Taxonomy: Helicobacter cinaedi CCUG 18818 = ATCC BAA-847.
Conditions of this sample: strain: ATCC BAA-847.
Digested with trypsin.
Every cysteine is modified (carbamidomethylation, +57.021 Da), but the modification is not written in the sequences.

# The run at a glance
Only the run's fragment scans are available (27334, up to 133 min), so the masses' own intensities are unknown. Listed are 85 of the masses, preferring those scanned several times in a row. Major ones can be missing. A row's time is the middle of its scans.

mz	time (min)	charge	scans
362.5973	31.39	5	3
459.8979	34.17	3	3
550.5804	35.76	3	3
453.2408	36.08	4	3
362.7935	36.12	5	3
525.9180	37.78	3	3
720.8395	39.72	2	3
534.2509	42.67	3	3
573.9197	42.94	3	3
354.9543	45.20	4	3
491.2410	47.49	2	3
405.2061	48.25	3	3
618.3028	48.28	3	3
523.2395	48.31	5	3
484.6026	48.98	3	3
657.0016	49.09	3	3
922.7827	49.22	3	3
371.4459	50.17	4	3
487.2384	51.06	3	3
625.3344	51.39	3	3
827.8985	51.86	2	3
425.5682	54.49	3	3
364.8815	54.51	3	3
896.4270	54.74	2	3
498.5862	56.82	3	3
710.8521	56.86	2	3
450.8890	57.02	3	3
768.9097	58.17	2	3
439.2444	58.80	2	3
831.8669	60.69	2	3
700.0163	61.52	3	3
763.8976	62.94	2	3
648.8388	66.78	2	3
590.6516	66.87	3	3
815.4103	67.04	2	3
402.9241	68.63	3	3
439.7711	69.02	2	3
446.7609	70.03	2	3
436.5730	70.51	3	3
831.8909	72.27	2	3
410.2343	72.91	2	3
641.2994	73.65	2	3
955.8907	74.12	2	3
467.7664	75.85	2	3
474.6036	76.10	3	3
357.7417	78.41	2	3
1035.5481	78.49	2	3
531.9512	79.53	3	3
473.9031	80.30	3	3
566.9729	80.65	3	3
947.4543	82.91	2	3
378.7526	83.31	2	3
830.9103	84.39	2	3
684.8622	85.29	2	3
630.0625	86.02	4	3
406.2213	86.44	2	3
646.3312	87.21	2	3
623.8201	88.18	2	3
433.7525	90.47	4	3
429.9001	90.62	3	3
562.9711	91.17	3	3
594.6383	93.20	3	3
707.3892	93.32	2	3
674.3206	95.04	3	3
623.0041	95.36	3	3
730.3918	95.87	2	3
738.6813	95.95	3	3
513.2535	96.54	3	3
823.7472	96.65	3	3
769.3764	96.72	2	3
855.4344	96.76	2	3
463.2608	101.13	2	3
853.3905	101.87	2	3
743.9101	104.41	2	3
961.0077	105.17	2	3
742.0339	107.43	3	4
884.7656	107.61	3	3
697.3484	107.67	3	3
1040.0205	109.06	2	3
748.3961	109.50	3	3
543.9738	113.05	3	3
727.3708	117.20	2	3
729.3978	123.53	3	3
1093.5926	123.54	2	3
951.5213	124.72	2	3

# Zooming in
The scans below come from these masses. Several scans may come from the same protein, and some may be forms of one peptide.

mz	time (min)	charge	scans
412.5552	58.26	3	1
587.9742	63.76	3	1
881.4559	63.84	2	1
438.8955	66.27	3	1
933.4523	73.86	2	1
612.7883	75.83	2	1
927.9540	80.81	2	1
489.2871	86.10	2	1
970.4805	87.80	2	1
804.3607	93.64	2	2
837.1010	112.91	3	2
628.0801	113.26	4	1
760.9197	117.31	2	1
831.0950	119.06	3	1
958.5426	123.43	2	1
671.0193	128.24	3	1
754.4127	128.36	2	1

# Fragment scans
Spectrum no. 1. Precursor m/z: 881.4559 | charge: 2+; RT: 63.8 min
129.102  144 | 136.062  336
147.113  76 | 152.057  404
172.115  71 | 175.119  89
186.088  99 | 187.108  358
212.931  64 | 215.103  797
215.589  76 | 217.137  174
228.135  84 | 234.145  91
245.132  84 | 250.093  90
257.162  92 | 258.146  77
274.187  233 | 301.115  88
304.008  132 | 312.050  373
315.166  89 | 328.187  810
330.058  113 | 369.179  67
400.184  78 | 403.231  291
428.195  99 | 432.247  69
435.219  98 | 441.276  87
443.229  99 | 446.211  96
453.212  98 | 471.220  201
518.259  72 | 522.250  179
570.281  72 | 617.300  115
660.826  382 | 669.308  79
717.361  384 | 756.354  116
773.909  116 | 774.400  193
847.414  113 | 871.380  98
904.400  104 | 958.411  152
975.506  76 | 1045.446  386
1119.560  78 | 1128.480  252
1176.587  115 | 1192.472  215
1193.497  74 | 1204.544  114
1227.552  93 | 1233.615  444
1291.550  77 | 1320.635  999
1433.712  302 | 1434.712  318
Interpreted peaks: y1 at 175.12, a2 at 187.11, b2 at 215.10, y2-17 at 257.16, int. KE at 258.15, y2 at 274.19, int. ISGG at 315.17, b3 at 328.19, y3 at 403.23, b4 at 441.28, y4 at 518.26, y12^2 at 617.30, y13^2 at 660.83, y14^2 at 717.36, y15^2 at 773.91, y7 at 847.41, y8 at 975.51, y10 at 1119.56, y11 at 1176.59, y12 at 1233.62, y13 at 1320.64, y14 at 1433.71, y14+i at 1434.71
Peptide candidates:
1. DVIISGGGSKESIDEVR picked at isotope +1 0.99
Protein: Coenzyme A biosynthesis bifunctional protein CoaBC (coaBC, A0AAI8QI43)

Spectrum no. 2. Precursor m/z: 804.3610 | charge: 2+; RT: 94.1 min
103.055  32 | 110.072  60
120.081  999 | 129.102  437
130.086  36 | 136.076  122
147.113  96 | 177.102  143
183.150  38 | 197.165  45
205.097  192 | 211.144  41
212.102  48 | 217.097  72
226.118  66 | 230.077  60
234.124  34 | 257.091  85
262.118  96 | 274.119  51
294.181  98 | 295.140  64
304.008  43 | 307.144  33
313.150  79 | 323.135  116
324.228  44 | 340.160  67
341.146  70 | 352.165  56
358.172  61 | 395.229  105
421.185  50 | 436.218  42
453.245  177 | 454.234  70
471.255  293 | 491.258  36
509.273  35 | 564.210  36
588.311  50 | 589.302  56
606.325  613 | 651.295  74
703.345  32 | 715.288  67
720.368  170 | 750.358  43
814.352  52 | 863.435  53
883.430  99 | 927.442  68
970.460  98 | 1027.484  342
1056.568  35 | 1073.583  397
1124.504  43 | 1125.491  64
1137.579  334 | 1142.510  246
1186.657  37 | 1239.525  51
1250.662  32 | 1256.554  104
Interpreted peaks: none made
Peptide candidates: unassigned

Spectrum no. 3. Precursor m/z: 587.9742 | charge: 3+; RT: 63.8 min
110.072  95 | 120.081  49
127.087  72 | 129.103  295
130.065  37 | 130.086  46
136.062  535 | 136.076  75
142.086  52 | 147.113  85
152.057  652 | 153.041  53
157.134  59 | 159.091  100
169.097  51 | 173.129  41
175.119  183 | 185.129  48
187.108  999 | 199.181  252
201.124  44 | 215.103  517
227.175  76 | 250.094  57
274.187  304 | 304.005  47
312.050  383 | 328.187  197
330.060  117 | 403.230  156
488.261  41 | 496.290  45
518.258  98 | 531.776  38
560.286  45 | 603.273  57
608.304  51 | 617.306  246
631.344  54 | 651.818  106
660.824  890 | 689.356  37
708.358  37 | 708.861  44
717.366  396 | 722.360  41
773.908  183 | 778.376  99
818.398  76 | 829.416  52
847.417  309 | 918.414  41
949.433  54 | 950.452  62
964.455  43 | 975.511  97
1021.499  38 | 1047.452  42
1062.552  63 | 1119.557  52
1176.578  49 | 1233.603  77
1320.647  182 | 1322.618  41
Interpreted peaks: int. IS-28 at 173.13, y1 at 175.12, a2 at 187.11, int. II-28 at 199.18, int. IS at 201.12, b2 at 215.10, int. II at 227.18, y2 at 274.19, b3 at 328.19, y3 at 403.23, y8^2 at 488.26, y4 at 518.26, y9^2 at 531.78, y10^2 at 560.29, y12-18^2 at 608.30, y12^2 at 617.31, y5 at 631.34, y13-18^2 at 651.82, y13^2 at 660.82, y14-18^2 at 708.36, y14-18^2+i at 708.86, y14^2 at 717.37, y15^2 at 773.91, y7 at 847.42, y8 at 975.51, y9 at 1062.55, y10 at 1119.56, y11 at 1176.58, y12 at 1233.60, y13 at 1320.65
Peptide candidates:
1. DVIISGGGSKESIDEVR picked at isotope +1 0.99
Protein: Coenzyme A biosynthesis bifunctional protein CoaBC (coaBC, A0AAI8QI43)

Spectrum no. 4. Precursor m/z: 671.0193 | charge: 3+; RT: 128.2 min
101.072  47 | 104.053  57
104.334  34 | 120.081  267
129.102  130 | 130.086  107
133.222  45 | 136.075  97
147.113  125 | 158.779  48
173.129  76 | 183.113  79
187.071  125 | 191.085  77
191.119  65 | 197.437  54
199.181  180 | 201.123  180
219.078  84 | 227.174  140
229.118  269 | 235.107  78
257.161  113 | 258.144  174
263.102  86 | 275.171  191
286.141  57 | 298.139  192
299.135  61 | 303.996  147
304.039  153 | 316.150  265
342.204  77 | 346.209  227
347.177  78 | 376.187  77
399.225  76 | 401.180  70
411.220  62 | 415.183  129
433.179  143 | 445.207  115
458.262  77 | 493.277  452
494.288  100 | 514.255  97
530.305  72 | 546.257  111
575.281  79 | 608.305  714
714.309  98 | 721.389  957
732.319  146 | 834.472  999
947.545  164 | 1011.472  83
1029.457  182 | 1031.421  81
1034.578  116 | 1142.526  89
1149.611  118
Interpreted peaks: none made
Peptide candidates: unidentified

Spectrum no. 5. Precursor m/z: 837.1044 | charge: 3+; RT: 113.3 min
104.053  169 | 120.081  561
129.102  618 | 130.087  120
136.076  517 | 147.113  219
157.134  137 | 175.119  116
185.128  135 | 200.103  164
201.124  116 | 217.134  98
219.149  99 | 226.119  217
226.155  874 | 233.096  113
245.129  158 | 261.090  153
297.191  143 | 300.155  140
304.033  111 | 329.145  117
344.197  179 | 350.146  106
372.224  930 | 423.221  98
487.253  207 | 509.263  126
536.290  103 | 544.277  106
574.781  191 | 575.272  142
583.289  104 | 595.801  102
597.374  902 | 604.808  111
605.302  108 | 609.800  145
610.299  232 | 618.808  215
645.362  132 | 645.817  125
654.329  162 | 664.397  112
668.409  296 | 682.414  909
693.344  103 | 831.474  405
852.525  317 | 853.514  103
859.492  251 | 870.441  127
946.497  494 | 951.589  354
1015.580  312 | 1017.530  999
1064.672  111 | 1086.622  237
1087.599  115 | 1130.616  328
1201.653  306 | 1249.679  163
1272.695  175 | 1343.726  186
Interpreted peaks: immonium M at 104.05, immonium F at 120.08, y1-18 at 129.10, y1-17 at 130.09, immonium Y at 136.08, y1 at 147.11, int. AL-28 at 157.13, int. AL at 185.13, b2 at 200.10, int. PF-28 at 217.13, int. PQ at 226.12, int. KP at 226.16, int. PF at 245.13, int. APK at 297.19, int. LAD at 300.16, b3 at 329.15, int. PFV at 344.20, y3 at 372.22, y9^2 at 509.26, b5 at 544.28, b10-17^2 at 574.78, b10^2 at 583.29, y5 at 597.37, b11-18^2 at 609.80, b11-17^2 at 610.30, b11^2 at 618.81, b12-17^2 at 645.82, b12^2 at 654.33, y6 at 668.41, int. PFVFMA at 693.34, y7 at 831.47, b8-17 at 870.44, y8 at 946.50, y9 at 1017.53, y10 at 1130.62, y11 at 1201.65, y12 at 1272.70, y13 at 1343.73
Peptide candidates:
1. QAESKPFVFMAAALADYAPKPQK picked at isotope +1 0.99
Protein: Coenzyme A biosynthesis bifunctional protein CoaBC (coaBC, A0AAI8QI43)

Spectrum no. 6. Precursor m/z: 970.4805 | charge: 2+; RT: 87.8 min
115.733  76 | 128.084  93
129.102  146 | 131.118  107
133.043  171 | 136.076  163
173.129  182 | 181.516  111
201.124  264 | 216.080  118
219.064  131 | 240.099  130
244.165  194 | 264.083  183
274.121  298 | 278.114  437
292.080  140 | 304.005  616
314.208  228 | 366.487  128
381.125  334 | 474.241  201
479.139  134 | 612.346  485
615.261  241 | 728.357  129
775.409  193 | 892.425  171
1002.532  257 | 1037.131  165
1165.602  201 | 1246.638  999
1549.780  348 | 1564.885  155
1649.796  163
Interpreted peaks: none made
Peptide candidates: no peptide assigned

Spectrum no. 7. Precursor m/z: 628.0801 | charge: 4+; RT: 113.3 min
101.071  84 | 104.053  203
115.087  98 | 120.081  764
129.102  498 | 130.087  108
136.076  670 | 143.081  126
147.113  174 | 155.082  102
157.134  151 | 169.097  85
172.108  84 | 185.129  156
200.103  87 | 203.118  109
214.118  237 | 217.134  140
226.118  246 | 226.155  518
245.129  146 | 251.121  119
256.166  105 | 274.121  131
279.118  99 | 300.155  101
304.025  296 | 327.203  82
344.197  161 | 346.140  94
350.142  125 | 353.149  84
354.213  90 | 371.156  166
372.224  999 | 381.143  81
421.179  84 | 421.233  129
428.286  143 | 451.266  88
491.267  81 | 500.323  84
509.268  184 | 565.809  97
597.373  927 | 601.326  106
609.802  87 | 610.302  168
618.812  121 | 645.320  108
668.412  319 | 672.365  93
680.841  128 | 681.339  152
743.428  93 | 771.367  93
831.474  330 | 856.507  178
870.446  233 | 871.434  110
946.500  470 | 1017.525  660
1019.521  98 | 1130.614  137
Interpreted peaks: a1 at 101.07, immonium M at 104.05, int. AA-28 at 115.09, immonium F at 120.08, y1-18 at 129.10, y1-17 at 130.09, immonium Y at 136.08, int. AA at 143.08, y1 at 147.11, int. AL-28 at 157.13, int. AP at 169.10, a2 at 172.11, int. AL at 185.13, b2 at 200.10, int. AAA at 214.12, int. PF-28 at 217.13, int. PQ at 226.12, int. KP at 226.16, int. PF at 245.13, int. FM-28 at 251.12, int. AAL at 256.17, int. MAA at 274.12, int. FM at 279.12, int. LAD at 300.16, int. AAAL at 327.20, int. PFV at 344.20, y3-18 at 354.21, y3 at 372.22, int. PKPQ at 451.27, int. PFVF at 491.27, y4 at 500.32, y9^2 at 509.27, y10^2 at 565.81, y5 at 597.37, y11^2 at 601.33, b11-18^2 at 609.80, b11-17^2 at 610.30, b11^2 at 618.81, b12-18^2 at 645.32, y6 at 668.41, y13^2 at 672.37, b13-18^2 at 680.84, b13-17^2 at 681.34, b7-17 at 771.37, y7 at 831.47, b8-17 at 870.45, y8 at 946.50, y9 at 1017.53, y10 at 1130.61
Peptide candidates:
1. QAESKPFVFMAAALADYAPKPQK picked at isotope +1 0.99
Protein: Coenzyme A biosynthesis bifunctional protein CoaBC (coaBC, A0AAI8QI43)

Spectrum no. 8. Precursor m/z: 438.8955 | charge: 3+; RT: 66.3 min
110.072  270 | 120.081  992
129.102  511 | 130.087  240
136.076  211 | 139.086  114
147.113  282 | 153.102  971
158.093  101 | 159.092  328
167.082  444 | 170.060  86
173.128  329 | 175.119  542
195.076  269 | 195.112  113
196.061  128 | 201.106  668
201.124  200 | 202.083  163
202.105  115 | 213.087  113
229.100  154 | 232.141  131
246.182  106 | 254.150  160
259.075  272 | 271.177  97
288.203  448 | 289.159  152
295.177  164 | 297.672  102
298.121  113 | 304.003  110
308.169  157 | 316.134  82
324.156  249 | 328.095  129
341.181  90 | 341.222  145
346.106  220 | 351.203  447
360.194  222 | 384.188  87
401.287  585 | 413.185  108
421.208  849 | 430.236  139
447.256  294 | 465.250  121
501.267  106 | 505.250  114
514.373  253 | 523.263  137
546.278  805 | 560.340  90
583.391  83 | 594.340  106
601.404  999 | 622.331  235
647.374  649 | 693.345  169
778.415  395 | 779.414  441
Interpreted peaks: immonium H at 110.07, immonium F at 120.08, b2-18 at 153.10, y1-17 at 158.09, immonium W at 159.09, y1 at 175.12, y2 at 232.14, b3 at 308.17, b5-18 at 505.25, b5 at 523.26, y4 at 546.28, b6 at 622.33, y5 at 693.35
Peptide candidates:
1. GLHTNVFWQGR 0.99
Protein: Coenzyme A biosynthesis bifunctional protein CoaBC (coaBC, A0AAI8QI43)

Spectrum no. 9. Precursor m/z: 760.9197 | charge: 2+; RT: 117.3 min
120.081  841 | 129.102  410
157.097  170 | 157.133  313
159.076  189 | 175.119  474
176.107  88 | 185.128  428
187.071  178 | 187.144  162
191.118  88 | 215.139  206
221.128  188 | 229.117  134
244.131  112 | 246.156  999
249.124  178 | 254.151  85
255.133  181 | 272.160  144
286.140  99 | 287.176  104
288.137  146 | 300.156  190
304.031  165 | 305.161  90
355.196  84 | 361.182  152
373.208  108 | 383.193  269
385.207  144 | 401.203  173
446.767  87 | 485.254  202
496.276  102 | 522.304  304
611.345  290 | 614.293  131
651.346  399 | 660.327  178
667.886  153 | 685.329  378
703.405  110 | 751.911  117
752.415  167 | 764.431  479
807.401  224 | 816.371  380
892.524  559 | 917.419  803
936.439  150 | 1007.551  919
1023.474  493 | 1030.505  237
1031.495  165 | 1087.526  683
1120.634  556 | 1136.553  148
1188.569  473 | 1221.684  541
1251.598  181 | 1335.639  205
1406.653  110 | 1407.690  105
Interpreted peaks: none made
Peptide candidates: no peptide assigned

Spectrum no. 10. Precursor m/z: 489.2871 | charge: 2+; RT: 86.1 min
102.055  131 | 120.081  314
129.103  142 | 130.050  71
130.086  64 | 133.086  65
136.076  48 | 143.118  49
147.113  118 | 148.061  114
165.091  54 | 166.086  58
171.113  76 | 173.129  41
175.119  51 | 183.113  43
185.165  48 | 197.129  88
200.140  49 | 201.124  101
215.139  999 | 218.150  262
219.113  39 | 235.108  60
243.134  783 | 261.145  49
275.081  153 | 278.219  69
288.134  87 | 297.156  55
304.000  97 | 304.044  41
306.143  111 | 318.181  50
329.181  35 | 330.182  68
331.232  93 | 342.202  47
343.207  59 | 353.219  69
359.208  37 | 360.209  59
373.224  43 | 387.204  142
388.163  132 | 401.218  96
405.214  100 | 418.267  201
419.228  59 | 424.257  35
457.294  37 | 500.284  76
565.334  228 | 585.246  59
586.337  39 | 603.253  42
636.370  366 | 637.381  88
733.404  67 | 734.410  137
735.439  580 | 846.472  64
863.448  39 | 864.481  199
Interpreted peaks: immonium E at 102.06, immonium F at 120.08, y1-18 at 129.10, y1-17 at 130.09, int. VA-28 at 143.12, y1 at 147.11, int. VA at 171.11, y2-18 at 200.14, y2-17 at 201.12, a2 at 215.14, y2 at 218.15, int. AF at 219.11, int. FS at 235.11, b2 at 243.13, int. AFS-18 at 288.13, int. AFS at 306.14, int. VAF at 318.18, y3 at 331.23, b3 at 342.20, int. VAFS at 405.21, y4 at 418.27, int. AFSI at 419.23, y5 at 565.33, y6 at 636.37, y7 at 735.44, y8-18 at 846.47, y8 at 864.48
Peptide candidates:
1. LEVAFSIAK 0.99
Protein: Coenzyme A biosynthesis bifunctional protein CoaBC (coaBC, A0AAI8QI43)

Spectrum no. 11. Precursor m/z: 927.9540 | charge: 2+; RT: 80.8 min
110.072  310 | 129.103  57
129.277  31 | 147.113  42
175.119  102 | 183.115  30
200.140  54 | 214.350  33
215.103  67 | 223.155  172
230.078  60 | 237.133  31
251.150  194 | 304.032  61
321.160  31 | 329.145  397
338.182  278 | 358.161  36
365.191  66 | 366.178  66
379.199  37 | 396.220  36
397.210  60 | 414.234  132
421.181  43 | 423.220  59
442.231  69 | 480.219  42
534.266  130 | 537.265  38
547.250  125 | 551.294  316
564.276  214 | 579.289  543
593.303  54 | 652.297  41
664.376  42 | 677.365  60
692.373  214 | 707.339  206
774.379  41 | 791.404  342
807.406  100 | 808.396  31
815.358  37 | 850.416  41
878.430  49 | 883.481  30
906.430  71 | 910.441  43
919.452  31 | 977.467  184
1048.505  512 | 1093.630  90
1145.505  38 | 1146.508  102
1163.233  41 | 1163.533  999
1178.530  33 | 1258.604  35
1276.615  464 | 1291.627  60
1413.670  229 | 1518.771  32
Interpreted peaks: none made
Peptide candidates: unknown

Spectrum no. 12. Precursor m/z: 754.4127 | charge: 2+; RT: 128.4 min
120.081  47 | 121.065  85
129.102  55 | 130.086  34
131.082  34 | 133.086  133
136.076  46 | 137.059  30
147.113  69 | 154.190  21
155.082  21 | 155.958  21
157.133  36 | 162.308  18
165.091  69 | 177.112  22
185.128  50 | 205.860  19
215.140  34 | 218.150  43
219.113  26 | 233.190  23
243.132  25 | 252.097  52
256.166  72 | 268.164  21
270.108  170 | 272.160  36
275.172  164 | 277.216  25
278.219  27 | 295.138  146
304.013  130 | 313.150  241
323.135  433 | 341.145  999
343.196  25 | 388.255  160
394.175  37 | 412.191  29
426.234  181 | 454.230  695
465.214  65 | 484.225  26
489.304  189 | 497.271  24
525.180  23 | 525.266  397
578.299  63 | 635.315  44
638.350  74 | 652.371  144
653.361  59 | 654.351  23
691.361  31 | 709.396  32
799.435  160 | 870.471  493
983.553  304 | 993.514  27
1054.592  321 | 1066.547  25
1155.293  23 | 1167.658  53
Interpreted peaks: immonium F at 120.08, y1-18 at 129.10, y1-17 at 130.09, immonium Y at 136.08, y1 at 147.11, a2 at 155.08, int. AL-28 at 157.13, int. AL at 185.13, int. TL at 215.14, y2 at 218.15, int. AF at 219.11, b3-18 at 252.10, int. ALA at 256.17, b3 at 270.11, int. SAL at 272.16, y3 at 275.17, a4 at 313.15, b4-18 at 323.14, b4 at 341.15, int. ASAL at 343.20, y4 at 388.26, a5 at 426.23, b5 at 454.23, y5 at 489.30, a6 at 497.27, b6 at 525.27, b7 at 638.35, y6 at 652.37, y7 at 799.44, y8 at 870.47, y9 at 983.55, y10 at 1054.59
Peptide candidates:
1. [Gln->pyro-Glu]-QASALAIAFYTLGAK 0.99
Protein: Coenzyme A biosynthesis bifunctional protein CoaBC (coaBC, A0AAI8QI43)

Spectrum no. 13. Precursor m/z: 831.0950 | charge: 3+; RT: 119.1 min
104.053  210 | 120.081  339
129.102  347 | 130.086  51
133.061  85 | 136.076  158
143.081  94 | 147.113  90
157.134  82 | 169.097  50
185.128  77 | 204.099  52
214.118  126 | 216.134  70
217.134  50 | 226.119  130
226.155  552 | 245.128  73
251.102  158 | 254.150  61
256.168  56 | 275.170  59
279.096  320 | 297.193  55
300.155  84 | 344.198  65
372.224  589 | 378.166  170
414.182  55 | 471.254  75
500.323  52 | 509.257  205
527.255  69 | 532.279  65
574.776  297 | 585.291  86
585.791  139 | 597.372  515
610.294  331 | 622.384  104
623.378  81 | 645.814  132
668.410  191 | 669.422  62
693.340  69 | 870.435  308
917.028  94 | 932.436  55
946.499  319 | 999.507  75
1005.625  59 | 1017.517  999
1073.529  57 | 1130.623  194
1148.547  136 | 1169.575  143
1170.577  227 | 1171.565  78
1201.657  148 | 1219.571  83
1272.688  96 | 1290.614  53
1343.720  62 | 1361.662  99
Interpreted peaks: immonium M at 104.05, immonium F at 120.08, y1-18 at 129.10, y1-17 at 130.09, immonium Y at 136.08, int. AA at 143.08, y1 at 147.11, int. AL-28 at 157.13, int. AP at 169.10, int. AL at 185.13, int. AAA at 214.12, int. SK at 216.13, int. PF-28 at 217.13, int. PQ at 226.12, int. KP at 226.16, int. PF at 245.13, int. DY-28 at 251.10, int. AAL at 256.17, y2 at 275.17, int. DY at 279.10, int. APK at 297.19, int. LAD at 300.16, int. PFV at 344.20, y3 at 372.22, y4 at 500.32, b9^2 at 509.26, b10^2 at 574.78, y5 at 597.37, b11^2 at 610.29, b12^2 at 645.81, y6 at 668.41, int. PFVFMA at 693.34, b8 at 870.44, y8 at 946.50, y10 at 1130.62, b10 at 1148.55, y11 at 1201.66, b11 at 1219.57, y12 at 1272.69, b12 at 1290.61, y13 at 1343.72, b13 at 1361.66
Peptide candidates:
1. [Gln->pyro-Glu]-QAESKPFVFMAAALADYAPKPQK 0.99
Protein: Coenzyme A biosynthesis bifunctional protein CoaBC (coaBC, A0AAI8QI43)

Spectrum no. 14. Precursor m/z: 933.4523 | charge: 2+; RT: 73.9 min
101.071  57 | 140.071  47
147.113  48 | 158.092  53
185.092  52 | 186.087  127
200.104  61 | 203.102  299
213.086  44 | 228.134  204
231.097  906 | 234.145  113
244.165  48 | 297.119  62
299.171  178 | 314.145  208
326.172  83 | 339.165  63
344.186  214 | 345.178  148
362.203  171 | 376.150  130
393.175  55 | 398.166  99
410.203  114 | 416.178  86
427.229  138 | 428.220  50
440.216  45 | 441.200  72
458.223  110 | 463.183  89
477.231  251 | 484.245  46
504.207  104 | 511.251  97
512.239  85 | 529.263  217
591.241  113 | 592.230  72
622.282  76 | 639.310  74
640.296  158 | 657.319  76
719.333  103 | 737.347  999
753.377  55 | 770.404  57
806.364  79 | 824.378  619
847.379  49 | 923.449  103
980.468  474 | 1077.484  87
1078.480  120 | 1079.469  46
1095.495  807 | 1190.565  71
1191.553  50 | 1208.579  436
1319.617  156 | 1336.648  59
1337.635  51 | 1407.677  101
Interpreted peaks: none made
Peptide candidates: not identified

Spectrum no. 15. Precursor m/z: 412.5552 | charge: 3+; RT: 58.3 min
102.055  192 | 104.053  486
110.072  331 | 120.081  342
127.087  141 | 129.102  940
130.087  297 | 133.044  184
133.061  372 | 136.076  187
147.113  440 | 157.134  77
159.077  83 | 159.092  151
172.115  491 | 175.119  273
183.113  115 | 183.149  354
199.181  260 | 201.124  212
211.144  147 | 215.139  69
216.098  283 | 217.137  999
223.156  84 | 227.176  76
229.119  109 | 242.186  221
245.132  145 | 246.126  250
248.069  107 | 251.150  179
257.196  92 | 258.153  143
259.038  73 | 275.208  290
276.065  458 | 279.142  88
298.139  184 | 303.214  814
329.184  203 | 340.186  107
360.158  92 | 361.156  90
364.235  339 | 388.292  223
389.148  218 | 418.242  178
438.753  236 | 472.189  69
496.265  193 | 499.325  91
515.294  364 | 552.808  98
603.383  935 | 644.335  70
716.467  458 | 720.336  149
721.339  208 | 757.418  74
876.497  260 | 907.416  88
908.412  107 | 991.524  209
Interpreted peaks: immonium M at 104.05, y1-18 at 129.10, y1-17 at 130.09, immonium C(cam) at 133.04, y1 at 147.11, a2 at 217.14, b2 at 245.13, y2-18 at 257.20, y2 at 275.21, int. ISQ at 329.18, b3 at 360.16, int. CIS at 361.16, y3 at 388.29, int. LDC at 389.15, y7^2 at 438.75, y8^2 at 496.27, y4-17 at 499.33, y9^2 at 552.81, y5 at 603.38, y6 at 716.47, y7 at 876.50, y8 at 991.52
Peptide candidates:
1. MLDCISQLKK 0.99
Protein: Coenzyme A biosynthesis bifunctional protein CoaBC (coaBC, A0AAI8QI43)

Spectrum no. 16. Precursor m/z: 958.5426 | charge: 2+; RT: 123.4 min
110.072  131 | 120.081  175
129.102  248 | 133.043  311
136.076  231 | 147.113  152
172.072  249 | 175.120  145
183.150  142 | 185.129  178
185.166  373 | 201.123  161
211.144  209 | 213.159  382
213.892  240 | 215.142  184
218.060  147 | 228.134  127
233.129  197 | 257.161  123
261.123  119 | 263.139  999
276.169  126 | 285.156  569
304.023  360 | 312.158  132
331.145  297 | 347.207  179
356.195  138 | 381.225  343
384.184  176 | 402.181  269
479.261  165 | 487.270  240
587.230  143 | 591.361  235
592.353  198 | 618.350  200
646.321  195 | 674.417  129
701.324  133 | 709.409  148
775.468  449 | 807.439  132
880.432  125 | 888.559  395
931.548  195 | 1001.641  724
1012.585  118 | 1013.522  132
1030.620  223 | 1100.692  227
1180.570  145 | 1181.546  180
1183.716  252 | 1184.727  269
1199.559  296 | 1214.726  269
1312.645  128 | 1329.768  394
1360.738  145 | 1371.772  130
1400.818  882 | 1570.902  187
Interpreted peaks: immonium C(cam) at 133.04, y1 at 175.12, b2 at 185.13, y2 at 276.17, int. CGI at 331.15, y3 at 347.21, b4 at 402.18, y6 at 674.42, b7 at 701.32, y7 at 775.47, y8 at 888.56, y9 at 1001.64, y10 at 1100.69, y11 at 1214.73, y12 at 1329.77, y13 at 1400.82, y15 at 1570.90
Peptide candidates:
1. IACGIADNVLLTTLLATR picked at isotope +1 0.99
Protein: Coenzyme A biosynthesis bifunctional protein CoaBC (coaBC, A0AAI8QI43)

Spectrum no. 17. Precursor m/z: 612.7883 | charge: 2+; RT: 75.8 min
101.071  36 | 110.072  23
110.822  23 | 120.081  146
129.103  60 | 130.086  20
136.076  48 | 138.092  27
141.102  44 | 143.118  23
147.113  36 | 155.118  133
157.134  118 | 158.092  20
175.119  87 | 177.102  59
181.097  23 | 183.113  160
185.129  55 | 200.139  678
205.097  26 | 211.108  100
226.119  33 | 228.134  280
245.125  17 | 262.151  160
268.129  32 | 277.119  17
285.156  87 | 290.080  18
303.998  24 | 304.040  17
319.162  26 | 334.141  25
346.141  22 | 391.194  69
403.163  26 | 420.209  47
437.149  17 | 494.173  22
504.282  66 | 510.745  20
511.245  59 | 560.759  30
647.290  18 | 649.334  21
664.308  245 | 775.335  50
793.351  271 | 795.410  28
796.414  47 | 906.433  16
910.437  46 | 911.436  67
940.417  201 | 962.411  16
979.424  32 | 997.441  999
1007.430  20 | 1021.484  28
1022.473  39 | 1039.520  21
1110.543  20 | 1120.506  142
Interpreted peaks: immonium F at 120.08, y1-17 at 158.09, y1 at 175.12, int. GF-28 at 177.10, a2 at 200.14, int. GF at 205.10, b2-17 at 211.11, b2 at 228.13, y2-17 at 245.13, y2 at 262.15, b3-17 at 268.13, int. FE at 277.12, b3 at 285.16, int. EC at 290.08, int. GFE at 334.14, y3 at 391.19, int. ECI at 403.16, int. FEC at 437.15, int. GFEC at 494.17, y4 at 504.28, y5 at 664.31, y6-18 at 775.34, y6 at 793.35, y7 at 940.42, y8-18 at 979.42, y8 at 997.44
Peptide candidates:
1. NLGFECIESR 0.99
Protein: Coenzyme A biosynthesis bifunctional protein CoaBC (coaBC, A0AAI8QI43)

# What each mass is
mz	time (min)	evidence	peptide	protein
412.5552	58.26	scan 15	MLDCISQLKK	coaBC
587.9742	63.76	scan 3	DVIISGGGSKESIDEVR picked at isotope +1	coaBC
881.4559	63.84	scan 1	DVIISGGGSKESIDEVR picked at isotope +1	coaBC
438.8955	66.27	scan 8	GLHTNVFWQGR	coaBC
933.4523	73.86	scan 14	not assigned	-
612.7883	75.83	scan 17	NLGFECIESR	coaBC
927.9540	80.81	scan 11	not assigned	-
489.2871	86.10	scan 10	LEVAFSIAK	coaBC
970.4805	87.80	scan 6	not assigned	-
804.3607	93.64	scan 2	not assigned	-
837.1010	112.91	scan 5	QAESKPFVFMAAALADYAPKPQK picked at isotope +1	coaBC
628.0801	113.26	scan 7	QAESKPFVFMAAALADYAPKPQK picked at isotope +1	coaBC
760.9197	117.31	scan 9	not assigned	-
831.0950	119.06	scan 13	[Gln->pyro-Glu]-QAESKPFVFMAAALADYAPKPQK	coaBC
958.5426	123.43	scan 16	IACGIADNVLLTTLLATR picked at isotope +1	coaBC
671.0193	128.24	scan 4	not assigned	-
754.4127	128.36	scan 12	[Gln->pyro-Glu]-QASALAIAFYTLGAK	coaBC

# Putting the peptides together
- Scans 1, 3, 5, 7, 8, 10, 12, 13, 15, 16 and 17: 8 peptides of Coenzyme A biosynthesis bifunctional protein CoaBC (coaBC, A0AAI8QI43). These scans cover residues 23-32, 105-122, 150-159, 186-213, 223-237, 274-296 and 391-399 of its 414 residues.